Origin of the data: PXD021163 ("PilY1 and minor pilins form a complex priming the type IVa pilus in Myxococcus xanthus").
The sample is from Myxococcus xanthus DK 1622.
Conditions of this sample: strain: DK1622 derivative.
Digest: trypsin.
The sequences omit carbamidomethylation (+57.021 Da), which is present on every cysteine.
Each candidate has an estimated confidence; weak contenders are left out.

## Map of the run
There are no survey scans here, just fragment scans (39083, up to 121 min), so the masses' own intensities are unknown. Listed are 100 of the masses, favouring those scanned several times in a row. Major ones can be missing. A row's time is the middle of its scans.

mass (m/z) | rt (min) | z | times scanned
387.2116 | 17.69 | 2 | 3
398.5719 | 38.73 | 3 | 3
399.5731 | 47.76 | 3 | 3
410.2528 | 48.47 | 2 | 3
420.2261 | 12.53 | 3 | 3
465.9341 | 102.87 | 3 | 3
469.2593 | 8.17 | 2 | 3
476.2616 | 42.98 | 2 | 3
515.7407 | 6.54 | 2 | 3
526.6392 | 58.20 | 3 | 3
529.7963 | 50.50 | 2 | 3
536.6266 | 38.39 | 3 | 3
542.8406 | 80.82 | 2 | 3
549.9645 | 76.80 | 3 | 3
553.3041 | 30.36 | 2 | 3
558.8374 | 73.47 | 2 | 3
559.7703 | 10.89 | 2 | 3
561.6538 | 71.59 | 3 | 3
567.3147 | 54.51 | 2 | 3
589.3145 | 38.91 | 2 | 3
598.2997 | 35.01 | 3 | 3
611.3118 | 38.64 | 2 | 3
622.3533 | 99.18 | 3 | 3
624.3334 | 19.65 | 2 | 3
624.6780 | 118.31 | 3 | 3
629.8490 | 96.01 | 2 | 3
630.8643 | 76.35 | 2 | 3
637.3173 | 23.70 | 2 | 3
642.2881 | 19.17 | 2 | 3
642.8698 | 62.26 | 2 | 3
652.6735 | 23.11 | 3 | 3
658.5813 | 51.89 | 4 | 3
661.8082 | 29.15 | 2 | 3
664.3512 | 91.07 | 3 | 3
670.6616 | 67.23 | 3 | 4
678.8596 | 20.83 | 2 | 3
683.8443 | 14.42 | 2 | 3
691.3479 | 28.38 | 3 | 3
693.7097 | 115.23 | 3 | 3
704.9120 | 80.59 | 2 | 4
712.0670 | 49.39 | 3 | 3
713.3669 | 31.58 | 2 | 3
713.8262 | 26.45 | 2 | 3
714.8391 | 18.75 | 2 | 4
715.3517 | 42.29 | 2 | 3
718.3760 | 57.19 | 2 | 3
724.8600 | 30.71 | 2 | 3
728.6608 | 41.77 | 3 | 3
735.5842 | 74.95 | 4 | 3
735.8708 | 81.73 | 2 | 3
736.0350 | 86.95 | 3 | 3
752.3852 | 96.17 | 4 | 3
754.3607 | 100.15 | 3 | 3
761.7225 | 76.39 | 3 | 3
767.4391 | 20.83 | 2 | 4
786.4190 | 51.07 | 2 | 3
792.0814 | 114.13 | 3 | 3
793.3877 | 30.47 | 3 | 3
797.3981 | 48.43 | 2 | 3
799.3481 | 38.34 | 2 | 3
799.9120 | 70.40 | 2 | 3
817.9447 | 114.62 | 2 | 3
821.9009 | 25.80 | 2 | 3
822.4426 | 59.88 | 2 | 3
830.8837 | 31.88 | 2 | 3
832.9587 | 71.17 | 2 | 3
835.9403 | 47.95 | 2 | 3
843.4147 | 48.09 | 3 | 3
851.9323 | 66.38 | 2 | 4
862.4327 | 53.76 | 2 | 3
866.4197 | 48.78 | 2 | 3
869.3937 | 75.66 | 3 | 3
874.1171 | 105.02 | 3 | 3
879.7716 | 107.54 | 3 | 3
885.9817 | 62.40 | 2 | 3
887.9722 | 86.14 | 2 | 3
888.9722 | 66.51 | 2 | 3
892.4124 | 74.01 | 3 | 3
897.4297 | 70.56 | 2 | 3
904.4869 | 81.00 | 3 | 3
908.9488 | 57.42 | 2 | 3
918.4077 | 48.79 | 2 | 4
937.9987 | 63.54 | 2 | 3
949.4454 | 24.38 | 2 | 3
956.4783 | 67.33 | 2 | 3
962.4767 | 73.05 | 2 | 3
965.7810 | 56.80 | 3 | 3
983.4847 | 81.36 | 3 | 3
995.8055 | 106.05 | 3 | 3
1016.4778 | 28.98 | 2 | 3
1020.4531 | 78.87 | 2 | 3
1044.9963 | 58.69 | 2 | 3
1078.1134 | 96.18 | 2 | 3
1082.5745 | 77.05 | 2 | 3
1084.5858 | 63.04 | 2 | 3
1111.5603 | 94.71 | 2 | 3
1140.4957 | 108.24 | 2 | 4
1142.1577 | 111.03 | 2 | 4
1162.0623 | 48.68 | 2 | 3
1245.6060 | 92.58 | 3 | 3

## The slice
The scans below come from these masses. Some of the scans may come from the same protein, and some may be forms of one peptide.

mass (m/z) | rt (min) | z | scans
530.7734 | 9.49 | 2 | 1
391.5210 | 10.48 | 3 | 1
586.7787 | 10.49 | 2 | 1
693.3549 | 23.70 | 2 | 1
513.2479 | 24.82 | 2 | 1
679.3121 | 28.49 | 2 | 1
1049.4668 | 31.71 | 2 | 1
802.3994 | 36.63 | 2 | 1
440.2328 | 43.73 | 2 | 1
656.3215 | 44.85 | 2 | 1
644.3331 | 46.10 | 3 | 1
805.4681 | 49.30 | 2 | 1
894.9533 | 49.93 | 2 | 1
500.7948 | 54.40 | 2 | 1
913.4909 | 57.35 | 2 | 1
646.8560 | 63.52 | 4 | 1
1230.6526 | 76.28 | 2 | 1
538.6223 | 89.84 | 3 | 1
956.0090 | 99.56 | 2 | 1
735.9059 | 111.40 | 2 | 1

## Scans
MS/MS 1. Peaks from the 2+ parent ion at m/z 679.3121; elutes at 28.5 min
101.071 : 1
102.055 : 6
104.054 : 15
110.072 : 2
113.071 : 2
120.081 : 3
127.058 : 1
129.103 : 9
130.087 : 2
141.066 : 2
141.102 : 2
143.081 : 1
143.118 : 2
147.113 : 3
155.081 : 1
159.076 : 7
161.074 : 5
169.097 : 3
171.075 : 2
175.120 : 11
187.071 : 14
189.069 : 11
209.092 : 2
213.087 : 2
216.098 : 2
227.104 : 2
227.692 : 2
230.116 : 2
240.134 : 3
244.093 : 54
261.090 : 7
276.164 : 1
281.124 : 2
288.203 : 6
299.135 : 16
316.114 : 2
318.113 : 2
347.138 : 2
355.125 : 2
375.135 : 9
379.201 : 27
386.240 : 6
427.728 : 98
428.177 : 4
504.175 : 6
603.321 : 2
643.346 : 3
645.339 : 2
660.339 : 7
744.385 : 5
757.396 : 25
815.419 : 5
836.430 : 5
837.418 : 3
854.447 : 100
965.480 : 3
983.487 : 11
Best hit: DAGMEPPGGSGNLR
Match confidence: near certain
Other contenders: none close
Source protein: Serine/threonine protein phosphatase (MXAN_1412, Q1DCF4)
Fragment assignments: y(9) (854.447) | y(9)^2 (427.728) | b(3) (244.093) | y(8)^2 (379.201) | y(8) (757.396) | internal PGGS (299.135) | imm(M) (104.054) | b(2) (187.071) | y(10) (983.487) | y(1) (175.120) | internal GM (189.069) | b(4) (375.135) | y(7) (660.339) | a(2) (159.076) | internal ME (261.090) | b(5) (504.175) | imm(E) (102.055) | y(2) (288.203) | y(9)-18 (836.430) | internal GM-28 (161.074) | y(9)-17 (837.418) | y(10)-18 (965.480) | internal GME (318.113) | a(4) (347.138) | internal EP-18 (209.092) | internal EP (227.104) | y(6) (603.321) | a(3) (216.098) | internal PG (155.081)

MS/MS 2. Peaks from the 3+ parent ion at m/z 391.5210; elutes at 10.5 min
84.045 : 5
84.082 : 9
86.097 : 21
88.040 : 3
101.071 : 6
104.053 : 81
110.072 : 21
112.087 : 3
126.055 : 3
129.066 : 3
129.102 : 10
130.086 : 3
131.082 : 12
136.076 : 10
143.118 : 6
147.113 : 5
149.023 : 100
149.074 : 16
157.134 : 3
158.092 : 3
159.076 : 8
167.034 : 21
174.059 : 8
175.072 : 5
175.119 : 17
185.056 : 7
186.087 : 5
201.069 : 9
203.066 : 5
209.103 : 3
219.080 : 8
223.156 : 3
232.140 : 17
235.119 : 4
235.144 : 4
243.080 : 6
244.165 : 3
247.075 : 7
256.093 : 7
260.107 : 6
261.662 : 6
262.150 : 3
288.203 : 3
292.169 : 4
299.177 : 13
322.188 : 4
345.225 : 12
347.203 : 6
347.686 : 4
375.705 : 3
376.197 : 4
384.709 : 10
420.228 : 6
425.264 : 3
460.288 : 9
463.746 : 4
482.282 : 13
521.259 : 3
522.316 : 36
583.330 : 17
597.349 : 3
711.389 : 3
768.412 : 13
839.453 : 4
Best hit: MDSAGQTHIGR
Match confidence: near certain
Other contenders: none close
Source protein: Serine/threonine protein phosphatase (MXAN_1412, Q1DCF4)
Fragment assignments: imm(M) (104.053) | imm(H) (110.072) | imm(L/I) (86.097) | y(5) (583.330) | y(1) (175.119) | y(2) (232.140) | y(7) (768.412) | y(4) (482.282) | internal SA-28 (131.082) | y(3) (345.225) | y(7)^2 (384.709) | internal SA (159.076) | a(2) (219.080) | b(2) (247.075) | internal DS-18 (185.056) | y(8)^2 (420.228) | imm(Q) (101.071) | imm(Q-17) (84.045) | internal DS (203.066) | internal DS-28 (175.072) | internal GQ (186.087) | y(5)^2 (292.169) | y(9)^2 (463.746) | y(7)-17^2 (376.197) | y(8) (839.453) | y(6)-17^2 (347.686) | y(7)-18^2 (375.705) | y(6) (711.389) | y(1)-17 (158.092) | y(10)^2 (521.259) | imm(D) (88.040) | internal AG (129.066) | imm(R-17) (112.087)

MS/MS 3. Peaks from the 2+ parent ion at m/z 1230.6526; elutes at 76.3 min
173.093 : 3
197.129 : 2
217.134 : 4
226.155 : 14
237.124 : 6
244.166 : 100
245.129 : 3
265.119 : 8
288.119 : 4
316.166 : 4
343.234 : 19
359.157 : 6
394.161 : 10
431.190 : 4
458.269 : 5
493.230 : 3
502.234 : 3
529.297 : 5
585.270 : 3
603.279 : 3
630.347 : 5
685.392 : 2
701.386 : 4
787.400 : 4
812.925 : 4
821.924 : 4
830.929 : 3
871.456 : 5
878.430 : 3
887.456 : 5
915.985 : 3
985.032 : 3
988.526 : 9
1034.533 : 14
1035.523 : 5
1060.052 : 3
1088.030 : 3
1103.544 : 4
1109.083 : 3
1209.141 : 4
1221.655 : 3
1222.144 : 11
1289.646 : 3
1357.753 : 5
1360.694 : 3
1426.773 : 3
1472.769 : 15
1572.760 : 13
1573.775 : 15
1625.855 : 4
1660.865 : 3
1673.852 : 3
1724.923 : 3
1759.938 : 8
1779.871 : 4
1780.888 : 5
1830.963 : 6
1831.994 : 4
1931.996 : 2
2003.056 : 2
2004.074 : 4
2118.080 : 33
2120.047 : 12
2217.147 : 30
Best hit: TYEVTGNLRPLLDTSVATADVPK
Match confidence: near certain
Other contenders: none close
Source protein: PEGA domain-containing protein (MXAN_5738, Q1D0E8)
Fragment assignments: y(2) (244.166) | b(20) (2118.080) | b(21) (2217.147) | y(3) (343.234) | b(13) (1472.769) | y(2)-18 (226.155) | b(9) (1034.533) | precursor-17^2 (1222.144) | b(3) (394.161) | y(10) (988.526) | b(16) (1759.938) | b(2) (265.119) | a(2) (237.124) | internal ATAD (359.157) | b(17) (1830.963) | y(4) (458.269) | b(12) (1357.753) | b(16)-18^2 (871.456) | y(5) (529.297) | y(6) (630.347) | b(15)-18^2 (821.924) | y(7) (701.386) | y(11) (1103.544) | internal TAD (288.119) | b(19) iso1 (2004.074) | b(14)^2 (787.400) | b(4) (493.230) | y(14) (1426.773) | precursor-18^2 (1221.655) | b(15) (1660.865) | b(15)^2 (830.929) | b(8) (878.430) | b(17)^2 (915.985) | b(21)^2 (1109.083) | internal AT (173.093) | b(18) (1931.996) | internal VP (197.129) | b(19) (2003.056)

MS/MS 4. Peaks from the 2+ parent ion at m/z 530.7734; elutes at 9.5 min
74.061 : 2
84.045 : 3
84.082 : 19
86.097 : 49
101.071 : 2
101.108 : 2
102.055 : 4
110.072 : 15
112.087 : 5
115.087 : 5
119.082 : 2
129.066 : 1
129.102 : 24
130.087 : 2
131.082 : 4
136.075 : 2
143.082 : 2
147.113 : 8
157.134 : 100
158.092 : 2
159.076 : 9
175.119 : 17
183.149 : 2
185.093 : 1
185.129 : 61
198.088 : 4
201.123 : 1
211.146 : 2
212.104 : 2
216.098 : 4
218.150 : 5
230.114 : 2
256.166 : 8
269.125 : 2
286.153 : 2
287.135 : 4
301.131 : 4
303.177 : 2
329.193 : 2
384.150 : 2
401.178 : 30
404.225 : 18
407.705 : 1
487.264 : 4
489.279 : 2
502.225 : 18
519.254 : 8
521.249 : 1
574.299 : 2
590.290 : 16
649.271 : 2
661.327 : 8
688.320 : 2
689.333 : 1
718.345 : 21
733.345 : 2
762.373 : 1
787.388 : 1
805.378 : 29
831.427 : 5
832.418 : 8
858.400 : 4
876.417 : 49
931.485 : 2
Best hit: AIASGAADTQR
Match confidence: near certain
Other contenders: none close
Source protein: S-adenosylmethionine-dependent methyltransferase domain-containing protein (MXAN_2032, Q1DAR2)
Fragment assignments: a(2) (157.134) | b(2) (185.129) | imm(L/I) (86.097) | y(9) (876.417) | y(8) (805.378) | y(7) (718.345) | y(3) (404.225) | y(4)-17 (502.225) | y(1) (175.119) | y(5) (590.290) | internal AS (159.076) | y(4) (519.254) | b(3) (256.166) | y(6) (661.327) | internal AA-28 (115.087) | imm(R-17) (112.087) | internal AS-28 (131.082) | y(9)-18 (858.400) | y(5)-17^2 (287.135) | internal ASG (216.098) | internal ASG-18 (198.088) | imm(Q-17) (84.045) | imm(T) (74.061) | y(2) (303.177) | internal TQ (230.114) | y(2)-17 (286.153) | imm(Q) (101.071) | internal AA (143.082) | y(1)-17 (158.092) | internal TQ-18 (212.104) | internal GA (129.066)

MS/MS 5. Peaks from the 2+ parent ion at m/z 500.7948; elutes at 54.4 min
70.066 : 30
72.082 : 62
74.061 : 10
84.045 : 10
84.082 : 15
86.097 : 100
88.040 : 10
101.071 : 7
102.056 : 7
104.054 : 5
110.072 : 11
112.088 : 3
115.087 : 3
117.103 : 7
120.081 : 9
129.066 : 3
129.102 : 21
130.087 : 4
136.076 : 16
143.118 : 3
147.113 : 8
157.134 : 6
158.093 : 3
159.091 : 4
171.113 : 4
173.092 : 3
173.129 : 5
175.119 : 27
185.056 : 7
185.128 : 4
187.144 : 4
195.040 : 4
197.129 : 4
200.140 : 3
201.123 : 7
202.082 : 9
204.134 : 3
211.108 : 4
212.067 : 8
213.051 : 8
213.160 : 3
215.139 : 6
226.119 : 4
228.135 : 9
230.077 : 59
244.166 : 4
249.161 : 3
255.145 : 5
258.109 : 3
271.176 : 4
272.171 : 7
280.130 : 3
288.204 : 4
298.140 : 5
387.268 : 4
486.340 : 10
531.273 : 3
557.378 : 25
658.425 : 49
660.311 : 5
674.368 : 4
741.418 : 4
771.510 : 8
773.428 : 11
Best hit: DNITAVVLR
Match confidence: near certain
Other contenders: none close
Source protein: Serine/threonine protein phosphatase (MXAN_1412, Q1DCF4)
Fragment assignments: imm(L/I) (86.097) | imm(V) (72.082) | b(2) (230.077) | y(6) (658.425) | y(1) (175.119) | y(5) (557.378) | imm(T) (74.061) | a(1) (88.040) | y(4) (486.340) | internal NI (228.135) | a(2) (202.082) | b(2)-18 (212.067) | y(7) (771.510) | b(2)-17 (213.051) | internal IT (215.139) | y(3) (387.268) | y(2)-17 (271.176) | y(2) (288.204) | internal IT-18 (197.129) | internal AV (171.113) | internal IT-28 (187.144) | imm(R-17) (112.088) | internal AV-28 (143.118) | internal NI-28 (200.140) | y(1)-17 (158.093) | internal TA (173.092) | internal VL (213.160)

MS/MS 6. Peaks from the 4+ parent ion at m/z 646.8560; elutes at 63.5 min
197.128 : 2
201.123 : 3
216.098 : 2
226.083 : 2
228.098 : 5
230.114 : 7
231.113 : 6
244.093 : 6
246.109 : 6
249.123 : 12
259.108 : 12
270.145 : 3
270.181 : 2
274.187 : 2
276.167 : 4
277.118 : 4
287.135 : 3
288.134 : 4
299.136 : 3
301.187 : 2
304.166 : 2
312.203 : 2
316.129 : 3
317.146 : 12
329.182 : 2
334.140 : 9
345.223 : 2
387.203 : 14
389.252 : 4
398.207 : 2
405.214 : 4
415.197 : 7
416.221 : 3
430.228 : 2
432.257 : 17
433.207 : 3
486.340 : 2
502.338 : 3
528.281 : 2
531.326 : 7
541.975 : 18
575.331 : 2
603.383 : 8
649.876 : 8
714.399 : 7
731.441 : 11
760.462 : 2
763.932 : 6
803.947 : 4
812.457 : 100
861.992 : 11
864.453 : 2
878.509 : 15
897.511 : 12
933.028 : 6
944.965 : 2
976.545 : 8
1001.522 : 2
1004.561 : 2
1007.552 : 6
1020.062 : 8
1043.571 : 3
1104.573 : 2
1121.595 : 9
Best hit: EFGVLSSAAVPVEVRPGEHHLVVR
Match confidence: near certain
Other contenders: none close
Source protein: PEGA domain-containing protein (MXAN_5738, Q1D0E8)
Fragment assignments: y(14)^2 (812.457) | y(14)^3 (541.975) | internal SSAA (317.146) | b(2)-18 (259.108) | y(16)^2 (897.511) | a(2) (249.123) | y(15)^2 (861.992) | b(3) (334.140) | y(11)^2 (649.876) | y(19)^2 (1020.062) | y(18)^2 (976.545) | internal SAA (230.114) | b(4)-18 (415.197) | y(12)^2 (714.399) | y(17)^2 (933.028) | internal SSA (246.109) | y(13)^2 (763.932) | internal SSA-18 (228.098) | a(4) (405.214) | y(14)-17^2 (803.947) | b(2) (277.118) | b(3)-18 (316.129) | b(4) (433.207) | internal LS (201.123) | y(9) (1043.571) | internal VP (197.128) | b(5)-18 (528.281) | y(5)^2 (312.203) | internal SAAV (329.182) | y(6) (760.462) | internal FGV (304.166) | y(4) (486.340) | y(2) (274.187) | internal GVL (270.181)

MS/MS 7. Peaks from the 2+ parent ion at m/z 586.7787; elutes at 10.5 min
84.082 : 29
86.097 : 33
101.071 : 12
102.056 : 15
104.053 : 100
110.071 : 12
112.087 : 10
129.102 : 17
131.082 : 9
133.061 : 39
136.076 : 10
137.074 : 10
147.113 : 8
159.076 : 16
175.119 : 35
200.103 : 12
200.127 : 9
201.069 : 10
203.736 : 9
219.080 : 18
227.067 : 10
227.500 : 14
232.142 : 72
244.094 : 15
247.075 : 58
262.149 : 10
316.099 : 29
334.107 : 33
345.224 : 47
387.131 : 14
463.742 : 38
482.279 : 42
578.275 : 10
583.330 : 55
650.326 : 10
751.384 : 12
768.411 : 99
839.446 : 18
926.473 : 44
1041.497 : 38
The same neutral mass as scan 2, at another charge and at about the same time. Shared peaks include that scan's y(1), y(2), y(3), y(4), y(5), y(7), y(8) and y(9)^2.
Best hit: MDSAGQTHIGR
Match confidence: near certain
Other contenders: none close
Source protein: Serine/threonine protein phosphatase (MXAN_1412, Q1DCF4)
Fragment assignments: imm(M) (104.053) | y(7) (768.411) | y(2) (232.142) | b(2) (247.075) | y(5) (583.330) | y(3) (345.224) | y(9) (926.473) | y(4) (482.279) | y(9)^2 (463.742) | y(10) (1041.497) | y(1) (175.119) | b(3) (334.107) | imm(L/I) (86.097) | b(3)-18 (316.099) | y(8) (839.446) | a(2) (219.080) | internal SA (159.076) | b(4)-18 (387.131) | imm(Q) (101.071) | imm(H) (110.071) | y(7)-17 (751.384) | imm(R-17) (112.087) | internal SA-28 (131.082)

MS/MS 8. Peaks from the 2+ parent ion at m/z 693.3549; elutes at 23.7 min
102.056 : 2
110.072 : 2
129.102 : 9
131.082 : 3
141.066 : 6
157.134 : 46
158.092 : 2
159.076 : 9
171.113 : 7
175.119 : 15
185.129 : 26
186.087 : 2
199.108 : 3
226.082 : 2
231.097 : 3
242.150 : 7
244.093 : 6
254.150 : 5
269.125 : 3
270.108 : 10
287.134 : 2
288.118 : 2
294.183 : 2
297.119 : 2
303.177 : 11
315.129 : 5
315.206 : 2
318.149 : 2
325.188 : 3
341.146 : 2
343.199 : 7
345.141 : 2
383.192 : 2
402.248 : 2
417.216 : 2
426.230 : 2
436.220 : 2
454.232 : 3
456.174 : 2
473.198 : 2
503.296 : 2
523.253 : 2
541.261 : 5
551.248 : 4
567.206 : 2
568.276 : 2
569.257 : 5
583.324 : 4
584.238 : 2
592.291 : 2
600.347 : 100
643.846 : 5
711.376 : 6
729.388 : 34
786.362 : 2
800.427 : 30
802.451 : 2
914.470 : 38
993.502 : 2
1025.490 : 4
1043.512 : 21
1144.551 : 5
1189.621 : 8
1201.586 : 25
Best hit: ALGTENAEPTVQR
Match confidence: near certain
Other contenders: none close
Source protein: Serine/threonine protein phosphatase (MXAN_1412, Q1DCF4)
Fragment assignments: y(5) (600.347) | a(2) (157.134) | y(8) (914.470) | y(6) (729.388) | y(7) (800.427) | b(2) (185.129) | y(11) (1201.586) | y(9) (1043.512) | y(1) (175.119) | y(2) (303.177) | internal GTE-18 (270.108) | internal GT (159.076) | b(3) (242.150) | b(4) (343.199) | internal LG (171.113) | internal GT-18 (141.066) | y(6)-18 (711.376) | internal EN (244.093) | internal ENA (315.129) | b(6)-17 (569.257) | y(10) (1144.551) | y(5)-17 (583.324) | internal GT-28 (131.082) | internal PT (199.108) | b(5)-18 (454.232) | b(4)-18 (325.188) | internal TE (231.097) | imm(E) (102.056) | y(4) (503.296) | y(3) (402.248) | internal TEN (345.141) | internal ENA-18 (297.119) | b(6)-18 (568.276) | internal GTE (288.118) | y(11)-18^2 (592.291) | a(4) (315.206) | y(1)-17 (158.092) | internal NA (186.087) | internal EN-18 (226.082) | b(8) (786.362)

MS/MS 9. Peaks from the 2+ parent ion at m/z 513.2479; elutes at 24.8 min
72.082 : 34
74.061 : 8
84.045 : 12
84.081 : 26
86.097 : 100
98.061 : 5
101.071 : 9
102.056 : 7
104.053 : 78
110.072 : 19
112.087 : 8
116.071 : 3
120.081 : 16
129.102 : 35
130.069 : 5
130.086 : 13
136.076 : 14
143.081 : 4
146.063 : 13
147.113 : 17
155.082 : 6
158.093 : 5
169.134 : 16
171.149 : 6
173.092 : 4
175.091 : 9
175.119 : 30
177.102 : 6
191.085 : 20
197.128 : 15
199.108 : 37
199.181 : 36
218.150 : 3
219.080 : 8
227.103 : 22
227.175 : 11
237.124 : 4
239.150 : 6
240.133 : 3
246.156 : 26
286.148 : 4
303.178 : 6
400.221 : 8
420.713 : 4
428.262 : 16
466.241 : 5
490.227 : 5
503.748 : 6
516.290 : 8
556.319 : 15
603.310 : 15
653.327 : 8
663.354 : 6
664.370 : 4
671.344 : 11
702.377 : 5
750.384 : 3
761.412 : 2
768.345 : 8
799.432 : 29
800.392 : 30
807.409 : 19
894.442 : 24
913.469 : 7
Best hit: MSGSFNVQR
Match confidence: near certain
Other contenders: none close
Source protein: S-adenosylmethionine-dependent methyltransferase domain-containing protein (MXAN_2032, Q1DAR2)
Fragment assignments: imm(M) (104.053) | imm(V) (72.082) | y(1) (175.119) | y(8) (894.442) | a(2) (191.085) | y(7) (807.409) | imm(F) (120.081) | imm(Q-17) (84.045) | imm(Q) (101.071) | b(2) (219.080) | imm(R-17) (112.087) | y(4) (516.290) | y(2) (303.178) | y(5) (663.354) | y(1)-17 (158.093) | y(2)-17 (286.148) | y(6) (750.384)
Apparently also in the isolation window: LLEDQPGVR, 2+, precursor 513.78. Ions: b(2) (227.175) | y(4) (428.262) | y(5) (556.319) | y(6) (671.344) | y(7) (800.392) | y(8) (913.469)

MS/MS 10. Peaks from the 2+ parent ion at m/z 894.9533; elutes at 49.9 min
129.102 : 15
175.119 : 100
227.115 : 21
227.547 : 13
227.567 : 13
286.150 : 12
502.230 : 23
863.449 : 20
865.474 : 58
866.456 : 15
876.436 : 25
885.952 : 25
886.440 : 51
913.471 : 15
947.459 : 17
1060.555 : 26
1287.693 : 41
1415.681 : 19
Best hit: SREENLLAACSALAQR
Match confidence: very likely
Other contenders: none close
Source protein: Serine/threonine protein phosphatase (MXAN_1412, Q1DCF4)
Fragment assignments: y(1) (175.119) | precursor-17^2 (886.440) | y(12) (1287.693) | y(10) (1060.555) | precursor-18^2 (885.952) | y(8) (876.436) | b(4) (502.230) | b(2)-17 (227.115) | b(13) (1415.681) | y(9) (947.459) | b(8) (913.471) | y(2)-17 (286.150)

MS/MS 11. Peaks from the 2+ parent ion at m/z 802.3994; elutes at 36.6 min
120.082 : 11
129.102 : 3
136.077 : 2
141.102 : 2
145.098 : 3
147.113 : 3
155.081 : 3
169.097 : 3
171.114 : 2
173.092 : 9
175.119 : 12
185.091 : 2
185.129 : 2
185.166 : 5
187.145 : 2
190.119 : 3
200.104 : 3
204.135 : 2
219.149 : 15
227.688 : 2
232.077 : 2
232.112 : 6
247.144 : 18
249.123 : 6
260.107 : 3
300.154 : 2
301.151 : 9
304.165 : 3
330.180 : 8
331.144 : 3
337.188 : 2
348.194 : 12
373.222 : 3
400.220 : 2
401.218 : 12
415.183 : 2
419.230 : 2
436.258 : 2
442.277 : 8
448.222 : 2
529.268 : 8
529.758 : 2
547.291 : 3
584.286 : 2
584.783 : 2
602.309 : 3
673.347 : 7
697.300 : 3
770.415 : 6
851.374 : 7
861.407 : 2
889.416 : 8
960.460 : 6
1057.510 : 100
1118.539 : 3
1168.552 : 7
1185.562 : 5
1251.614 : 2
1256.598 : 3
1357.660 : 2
Best hit: VFTAQPASEACPAVR
Match confidence: near certain
Other contenders: none close
Source protein: Ig-like domain-containing protein (MXAN_4439, Q1D413)
Fragment assignments: y(10) (1057.510) | b(2) (247.144) | a(2) (219.149) | b(3) (348.194) | b(4)-18 (401.218) | y(1) (175.119) | imm(F) (120.082) | internal TAQ (301.151) | internal TA (173.092) | y(10)^2 (529.268) | y(8) (889.416) | y(4) (442.277) | b(3)-18 (330.180) | y(6) (673.347) | y(11)-17 (1168.552) | internal FT (249.123) | y(9) (960.460) | y(11) (1185.562) | internal AQ (200.104) | internal PA (169.097) | internal TA-28 (145.098) | internal TA-18 (155.081) | y(12) (1256.598) | b(5) (547.291) | y(5) (602.309) | internal AC (232.077) | y(13) (1357.660) | internal FTAQ (448.222) | y(11)-17^2 (584.783) | b(4) (419.230) | y(11)-18^2 (584.286) | internal PA-28 (141.102) | internal AV (171.114)

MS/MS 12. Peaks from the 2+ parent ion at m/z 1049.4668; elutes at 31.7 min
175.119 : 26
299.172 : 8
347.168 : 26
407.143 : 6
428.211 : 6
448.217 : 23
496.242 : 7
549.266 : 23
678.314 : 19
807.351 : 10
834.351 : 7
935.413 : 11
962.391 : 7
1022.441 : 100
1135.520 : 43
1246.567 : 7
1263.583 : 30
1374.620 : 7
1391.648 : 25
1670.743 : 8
Best hit: no confident match

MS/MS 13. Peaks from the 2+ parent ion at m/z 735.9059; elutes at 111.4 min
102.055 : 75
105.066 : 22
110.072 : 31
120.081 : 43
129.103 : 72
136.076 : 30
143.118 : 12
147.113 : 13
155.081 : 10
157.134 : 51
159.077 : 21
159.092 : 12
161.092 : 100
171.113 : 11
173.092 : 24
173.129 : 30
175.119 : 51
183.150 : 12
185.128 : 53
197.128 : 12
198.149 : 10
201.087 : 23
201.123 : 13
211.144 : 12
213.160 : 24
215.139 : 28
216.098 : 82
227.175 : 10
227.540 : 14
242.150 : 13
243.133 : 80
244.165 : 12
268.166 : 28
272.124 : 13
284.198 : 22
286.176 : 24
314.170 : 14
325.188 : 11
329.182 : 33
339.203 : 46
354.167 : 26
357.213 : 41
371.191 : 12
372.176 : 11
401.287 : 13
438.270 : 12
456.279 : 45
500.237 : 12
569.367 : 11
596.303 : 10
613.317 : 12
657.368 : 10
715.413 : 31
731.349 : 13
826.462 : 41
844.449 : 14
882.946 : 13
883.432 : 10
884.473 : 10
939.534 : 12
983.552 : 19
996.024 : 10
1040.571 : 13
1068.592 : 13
Best hit: ALTAVLQELELEAA
Match confidence: near certain
Other contenders: none close
Source protein: RNA polymerase sigma-70 factor, group 3 (MXAN_0233, Q1DFQ8)
Fragment assignments: y(2) (161.092) | imm(E) (102.055) | b(2) (185.128) | a(2) (157.134) | b(4)-18 (339.203) | b(5) (456.279) | b(8) (826.462) | b(4) (357.213) | b(3)-18 (268.166) | internal ELE-18 (354.167) | b(3) (286.176) | internal AVL (284.198) | internal LEA (314.170) | b(10) (1068.592) | y(3)-18 (272.124) | b(5)-18 (438.270) | internal LQE (371.191) | internal QELE (500.237) | b(6) (569.367) | internal ELE (372.176)

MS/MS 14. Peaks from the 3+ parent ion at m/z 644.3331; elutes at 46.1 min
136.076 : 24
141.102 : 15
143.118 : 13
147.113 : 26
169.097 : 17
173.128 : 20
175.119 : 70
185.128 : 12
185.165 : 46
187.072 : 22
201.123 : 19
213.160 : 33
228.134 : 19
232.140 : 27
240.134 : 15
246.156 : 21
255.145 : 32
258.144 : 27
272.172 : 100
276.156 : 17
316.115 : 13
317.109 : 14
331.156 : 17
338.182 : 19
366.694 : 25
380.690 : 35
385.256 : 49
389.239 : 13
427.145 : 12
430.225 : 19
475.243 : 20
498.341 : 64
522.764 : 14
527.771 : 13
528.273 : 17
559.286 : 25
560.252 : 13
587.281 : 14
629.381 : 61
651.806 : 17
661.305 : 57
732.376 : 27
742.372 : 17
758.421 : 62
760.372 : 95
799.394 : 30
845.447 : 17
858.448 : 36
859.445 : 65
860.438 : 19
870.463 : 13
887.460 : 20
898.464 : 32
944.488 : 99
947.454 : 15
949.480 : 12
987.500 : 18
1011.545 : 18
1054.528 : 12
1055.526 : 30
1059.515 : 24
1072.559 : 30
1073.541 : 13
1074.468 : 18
Best hit: SLHHGEVVQGEEMLIPR
Match confidence: near certain
Other contenders: none close
Source protein: histidine kinase (MXAN_7002, Q1CWV8)
Fragment assignments: y(2) (272.172) | y(8) (944.488) | b(7) (760.372) | y(1) (175.119) | b(8) (859.445) | y(4) (498.341) | y(6) (758.421) | y(5) (629.381) | b(6) (661.305) | y(3) (385.256) | b(7)^2 (380.690) | y(2)-17 (255.145) | y(9)-17 (1055.526) | a(7) (732.376) | internal GE (187.072) | y(7) (887.460) | b(4) (475.243) | a(2) (173.128) | b(8)^2 (430.225) | internal VQ (228.134) | b(2) (201.123) | b(3) (338.182) | b(9) (987.500) | b(6)^2 (331.156) | y(9)-18^2 iso1 (528.273) | b(12)^2 (651.806) | b(10)^2 (522.764) | b(11)^2 (587.281) | y(9)-18^2 (527.771) | internal GEE (316.115) | y(9)-18 (1054.528)

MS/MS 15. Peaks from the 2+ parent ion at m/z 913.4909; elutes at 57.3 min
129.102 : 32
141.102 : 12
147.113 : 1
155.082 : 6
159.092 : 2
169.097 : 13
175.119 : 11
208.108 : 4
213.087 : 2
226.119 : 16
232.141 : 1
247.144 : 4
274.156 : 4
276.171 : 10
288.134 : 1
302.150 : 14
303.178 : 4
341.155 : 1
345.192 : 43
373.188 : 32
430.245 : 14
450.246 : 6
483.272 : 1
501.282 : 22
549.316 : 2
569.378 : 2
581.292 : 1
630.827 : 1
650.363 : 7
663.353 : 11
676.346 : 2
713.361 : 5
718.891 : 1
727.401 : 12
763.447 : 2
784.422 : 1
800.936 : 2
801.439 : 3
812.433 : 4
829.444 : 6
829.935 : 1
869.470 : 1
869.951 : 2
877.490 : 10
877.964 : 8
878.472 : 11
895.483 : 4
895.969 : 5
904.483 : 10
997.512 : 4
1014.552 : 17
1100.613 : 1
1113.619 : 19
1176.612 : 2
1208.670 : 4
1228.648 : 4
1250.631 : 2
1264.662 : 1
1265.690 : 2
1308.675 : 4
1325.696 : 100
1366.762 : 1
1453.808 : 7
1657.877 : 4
Best hit: APGFKPDVHNITVFAGR
Match confidence: near certain
Other contenders: none close
Source protein: PEGA domain-containing protein (MXAN_5738, Q1D0E8)
Fragment assignments: y(12) (1325.696) | a(4) (345.192) | b(4) (373.188) | b(5) (501.282) | y(10) (1113.619) | y(9) (1014.552) | b(3) (226.119) | y(8)-18^2 (430.245) | internal PGF (302.150) | b(2) (169.097) | y(13)^2 (727.401) | a(2) (141.102) | y(16)^2 iso1 (878.472) | y(12)^2 (663.353) | y(1) (175.119) | precursor-18^2 (904.483) | internal FK (276.171) | y(8) (877.490) | y(16)^2 (877.964) | y(6) (650.363) | internal PG (155.082) | y(15)^2 (829.444) | y(4) (450.246) | b(7) (713.361) | y(3) (303.178) | y(15) (1657.877) | internal VF (247.144) | y(12)-17 (1308.675) | b(8) (812.433) | b(3)-18 (208.108) | y(11) (1228.648) | y(14)^2 iso1 (801.439) | y(7) (763.447) | y(14)^2 (800.936) | internal PD (213.087) | y(5) (549.316) | internal PDVHNI (676.346) | b(11) (1176.612) | y(13)-17^2 (718.891) | b(5)-18 (483.272) | b(12)-17^2 (630.827) | y(2) (232.141)

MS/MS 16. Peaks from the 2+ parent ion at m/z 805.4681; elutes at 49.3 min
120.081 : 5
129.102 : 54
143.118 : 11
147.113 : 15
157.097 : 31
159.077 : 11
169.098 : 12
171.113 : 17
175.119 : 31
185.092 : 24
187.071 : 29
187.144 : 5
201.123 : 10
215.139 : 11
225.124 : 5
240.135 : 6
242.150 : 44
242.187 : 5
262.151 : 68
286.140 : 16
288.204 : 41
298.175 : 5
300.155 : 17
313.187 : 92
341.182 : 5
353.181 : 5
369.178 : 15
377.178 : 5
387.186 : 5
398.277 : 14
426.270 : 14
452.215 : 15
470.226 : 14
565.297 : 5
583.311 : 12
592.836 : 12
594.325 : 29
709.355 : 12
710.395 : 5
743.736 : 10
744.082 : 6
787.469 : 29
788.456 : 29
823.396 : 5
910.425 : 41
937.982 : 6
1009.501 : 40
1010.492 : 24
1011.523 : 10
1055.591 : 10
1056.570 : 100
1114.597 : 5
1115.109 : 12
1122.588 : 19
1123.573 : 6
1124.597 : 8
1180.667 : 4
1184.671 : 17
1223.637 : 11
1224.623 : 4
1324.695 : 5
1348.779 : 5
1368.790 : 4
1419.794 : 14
Best hit: no confident match

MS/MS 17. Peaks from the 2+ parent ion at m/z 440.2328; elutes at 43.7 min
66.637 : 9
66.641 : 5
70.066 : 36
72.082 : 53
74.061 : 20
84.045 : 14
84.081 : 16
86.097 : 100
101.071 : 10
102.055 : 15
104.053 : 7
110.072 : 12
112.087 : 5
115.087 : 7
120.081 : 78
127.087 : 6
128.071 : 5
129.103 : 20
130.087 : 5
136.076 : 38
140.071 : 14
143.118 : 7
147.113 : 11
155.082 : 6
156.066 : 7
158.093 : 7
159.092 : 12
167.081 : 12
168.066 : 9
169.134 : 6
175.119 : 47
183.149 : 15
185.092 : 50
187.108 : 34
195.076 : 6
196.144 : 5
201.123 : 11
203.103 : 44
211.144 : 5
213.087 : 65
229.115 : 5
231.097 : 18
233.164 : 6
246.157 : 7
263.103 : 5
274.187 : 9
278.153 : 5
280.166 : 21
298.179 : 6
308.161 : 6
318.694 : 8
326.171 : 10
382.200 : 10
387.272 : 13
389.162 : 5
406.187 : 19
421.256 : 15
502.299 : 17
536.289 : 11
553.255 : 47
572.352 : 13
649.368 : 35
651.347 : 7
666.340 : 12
Best hit: TELDFVR
Match confidence: toss-up
Other contenders: ETFDLVR [toss-up]
Another sequence also explains some of the peaks.
Source protein: PilZ domain-containing protein (MXAN_0961, Q1DDQ1), if the peptide is right
Fragment assignments (top candidate): imm(L/I) (86.097) | imm(F) (120.081) | b(2)-18 (213.087) | imm(V) (72.082) | y(1) (175.119) | a(2) (203.103) | y(5) (649.368) | a(1) (74.061) | b(2) (231.097) | y(3) (421.256) | imm(E) (102.055) | imm(E-18) (84.045) | b(3)-18 (326.171) | y(2) (274.187) | y(1)-17 (158.093) | internal DF (263.103) | imm(R-17) (112.087)

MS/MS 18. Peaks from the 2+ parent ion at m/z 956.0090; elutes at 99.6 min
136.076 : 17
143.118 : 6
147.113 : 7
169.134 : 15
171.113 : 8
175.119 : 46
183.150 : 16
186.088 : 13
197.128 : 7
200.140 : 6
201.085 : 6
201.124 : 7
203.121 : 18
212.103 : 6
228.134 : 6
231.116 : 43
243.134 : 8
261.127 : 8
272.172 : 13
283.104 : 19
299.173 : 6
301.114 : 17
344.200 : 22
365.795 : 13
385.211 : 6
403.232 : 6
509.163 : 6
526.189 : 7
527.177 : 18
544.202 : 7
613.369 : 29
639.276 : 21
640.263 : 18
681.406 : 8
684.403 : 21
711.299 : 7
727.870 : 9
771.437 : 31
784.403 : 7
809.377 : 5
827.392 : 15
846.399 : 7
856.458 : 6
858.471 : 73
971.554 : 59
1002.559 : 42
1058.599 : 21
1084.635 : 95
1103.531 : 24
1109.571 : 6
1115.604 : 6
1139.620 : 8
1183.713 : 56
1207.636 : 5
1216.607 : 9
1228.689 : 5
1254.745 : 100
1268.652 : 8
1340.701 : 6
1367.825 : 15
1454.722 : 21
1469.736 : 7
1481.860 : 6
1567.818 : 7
Best hit: EDGQNIAVLLSSAPILDR
Match confidence: near certain
Other contenders: none close
Source protein: histidine kinase (MXAN_7002, Q1CWV8)
Fragment assignments: y(12) (1254.745) | y(10) (1084.635) | y(8) (858.471) | y(9) (971.554) | y(11) (1183.713) | y(1) (175.119) | y(7) (771.437) | y(5) (613.369) | b(6)-18 (639.276) | y(6) (684.403) | b(6)-17 (640.263) | b(5)-17 (527.177) | internal DGQ (301.114) | y(13) (1367.825) | b(8) (827.392) | internal GQ (186.088) | internal AV (171.113) | b(5)-18 (526.189) | b(7)-17 (711.299) | internal LS (201.124) | b(5) (544.202) | internal NIA (299.173) | y(14) (1481.860) | internal NI-28 (200.140) | y(3) (403.232) | internal AV-28 (143.118) | internal NI (228.134) | b(8)-18 (809.377)

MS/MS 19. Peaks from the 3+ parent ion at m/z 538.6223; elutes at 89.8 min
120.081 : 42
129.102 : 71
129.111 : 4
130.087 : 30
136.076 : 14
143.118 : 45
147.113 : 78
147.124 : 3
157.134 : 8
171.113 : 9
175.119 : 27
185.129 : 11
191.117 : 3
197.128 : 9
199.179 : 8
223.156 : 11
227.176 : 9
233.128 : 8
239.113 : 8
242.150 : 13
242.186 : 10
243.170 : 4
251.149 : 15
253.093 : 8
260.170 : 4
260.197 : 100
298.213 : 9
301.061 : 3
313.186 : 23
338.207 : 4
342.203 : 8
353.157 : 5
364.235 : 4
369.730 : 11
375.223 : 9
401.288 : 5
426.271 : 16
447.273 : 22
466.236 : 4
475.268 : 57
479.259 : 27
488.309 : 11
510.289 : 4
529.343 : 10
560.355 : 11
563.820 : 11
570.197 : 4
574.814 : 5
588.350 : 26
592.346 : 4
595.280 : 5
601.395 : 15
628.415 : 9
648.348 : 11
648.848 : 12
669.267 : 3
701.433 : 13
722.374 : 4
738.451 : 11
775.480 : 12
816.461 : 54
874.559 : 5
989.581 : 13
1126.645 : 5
Best hit: AVDAMHDVFVQLLR
Match confidence: near certain
Other contenders: none close
Source protein: RNA polymerase sigma-70 factor, group 3 (MXAN_0233, Q1DFQ8)
Fragment assignments: a(2) (143.118) | imm(F) (120.081) | y(1) (175.119) | y(8) (989.581) | y(6) (775.480) | y(9)^2 (563.820) | y(4) (529.343) | y(5) (628.415) | b(2) (171.113) | y(7) (874.559) | y(3) (401.288) | y(9) (1126.645) | y(12)^2 (722.374)

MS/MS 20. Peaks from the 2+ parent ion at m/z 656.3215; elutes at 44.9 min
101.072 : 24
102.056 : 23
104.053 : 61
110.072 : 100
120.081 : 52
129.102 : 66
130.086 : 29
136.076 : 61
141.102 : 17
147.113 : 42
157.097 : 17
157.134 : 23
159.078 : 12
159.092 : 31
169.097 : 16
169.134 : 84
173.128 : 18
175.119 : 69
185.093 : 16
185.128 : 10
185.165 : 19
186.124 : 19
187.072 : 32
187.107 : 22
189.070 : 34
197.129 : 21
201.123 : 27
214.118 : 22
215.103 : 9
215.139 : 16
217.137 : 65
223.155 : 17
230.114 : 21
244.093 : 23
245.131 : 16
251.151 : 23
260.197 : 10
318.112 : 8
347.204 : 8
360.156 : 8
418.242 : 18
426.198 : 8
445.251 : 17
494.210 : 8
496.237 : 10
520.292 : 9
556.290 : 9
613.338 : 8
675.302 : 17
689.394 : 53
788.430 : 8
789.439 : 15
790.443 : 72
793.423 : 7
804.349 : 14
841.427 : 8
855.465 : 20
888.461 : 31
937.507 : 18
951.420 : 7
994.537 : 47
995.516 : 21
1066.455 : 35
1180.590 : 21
Best hit: MGEGFTGTIAATR
Match confidence: near certain
Other contenders: none close
Source protein: histidine kinase (MXAN_7002, Q1CWV8)
Fragment assignments: y(8) (790.443) | y(1) (175.119) | imm(M) (104.053) | y(7) (689.394) | imm(F) (120.081) | y(10) (994.537) | b(2) (189.070) | imm(E) (102.056) | internal GEG (244.093) | y(12) (1180.590) | y(9) (937.507) | y(4) (418.242) | y(3) (347.204) | b(3) (318.112)

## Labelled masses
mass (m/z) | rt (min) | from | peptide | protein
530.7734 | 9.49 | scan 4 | AIASGAADTQR | S-adenosylmethionine-dependent methyltransferase domain-containing protein (Q1DAR2)
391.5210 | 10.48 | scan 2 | MDSAGQTHIGR | Serine/threonine protein phosphatase (Q1DCF4)
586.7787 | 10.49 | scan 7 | MDSAGQTHIGR | Serine/threonine protein phosphatase (Q1DCF4)
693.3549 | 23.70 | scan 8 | ALGTENAEPTVQR | Serine/threonine protein phosphatase (Q1DCF4)
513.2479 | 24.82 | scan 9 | MSGSFNVQR | S-adenosylmethionine-dependent methyltransferase domain-containing protein (Q1DAR2)
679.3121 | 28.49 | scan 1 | DAGMEPPGGSGNLR | Serine/threonine protein phosphatase (Q1DCF4)
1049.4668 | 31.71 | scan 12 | unassigned | -
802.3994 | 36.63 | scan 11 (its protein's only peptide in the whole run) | VFTAQPASEACPAVR | Ig-like domain-containing protein (Q1D413) (rests on one peptide)
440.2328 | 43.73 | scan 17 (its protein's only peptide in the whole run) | TELDFVR (uncertain) | PilZ domain-containing protein (Q1DDQ1), if the peptide is right (rests on one peptide)
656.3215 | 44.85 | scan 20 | MGEGFTGTIAATR | histidine kinase (Q1CWV8)
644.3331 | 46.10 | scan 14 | SLHHGEVVQGEEMLIPR | histidine kinase (Q1CWV8)
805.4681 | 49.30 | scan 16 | unassigned | -
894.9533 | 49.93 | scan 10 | SREENLLAACSALAQR | Serine/threonine protein phosphatase (Q1DCF4)
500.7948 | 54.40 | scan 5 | DNITAVVLR | Serine/threonine protein phosphatase (Q1DCF4)
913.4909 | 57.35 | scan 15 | APGFKPDVHNITVFAGR | PEGA domain-containing protein (Q1D0E8)
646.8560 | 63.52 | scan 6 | EFGVLSSAAVPVEVRPGEHHLVVR | PEGA domain-containing protein (Q1D0E8)
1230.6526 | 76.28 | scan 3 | TYEVTGNLRPLLDTSVATADVPK | PEGA domain-containing protein (Q1D0E8)
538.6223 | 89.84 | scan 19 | AVDAMHDVFVQLLR | RNA polymerase sigma-70 factor, group 3 (Q1DFQ8)
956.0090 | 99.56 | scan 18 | EDGQNIAVLLSSAPILDR | histidine kinase (Q1CWV8)
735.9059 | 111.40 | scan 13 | ALTAVLQELELEAA | RNA polymerase sigma-70 factor, group 3 (Q1DFQ8)

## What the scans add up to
- Scans 1, 2, 5, 7, 8 and 10: 5 peptides of Serine/threonine protein phosphatase (MXAN_1412, Q1DCF4). These scans cover residues 3-13, 77-92, 152-165, 171-183 and 235-243 of its 247 residues.
- Scans 3, 6 and 15: 3 peptides of PEGA domain-containing protein (MXAN_5738, Q1D0E8). These scans cover residues 103-126 and 197-236 of its 345 residues.
- Scans 4 and 9: 2 peptides of S-adenosylmethionine-dependent methyltransferase domain-containing protein (MXAN_2032, Q1DAR2). These scans cover residues 88-98 and 268-276 of its 342 residues.
- Scans 13 and 19: 2 peptides of RNA polymerase sigma-70 factor, group 3 (MXAN_0233, Q1DFQ8). These scans cover residues 51-64 and 169-182 of its 182 residues.
- Scans 14, 18 and 20: 3 peptides of histidine kinase (MXAN_7002, Q1CWV8). These scans cover residues 205-217 and 524-558 of its 815 residues.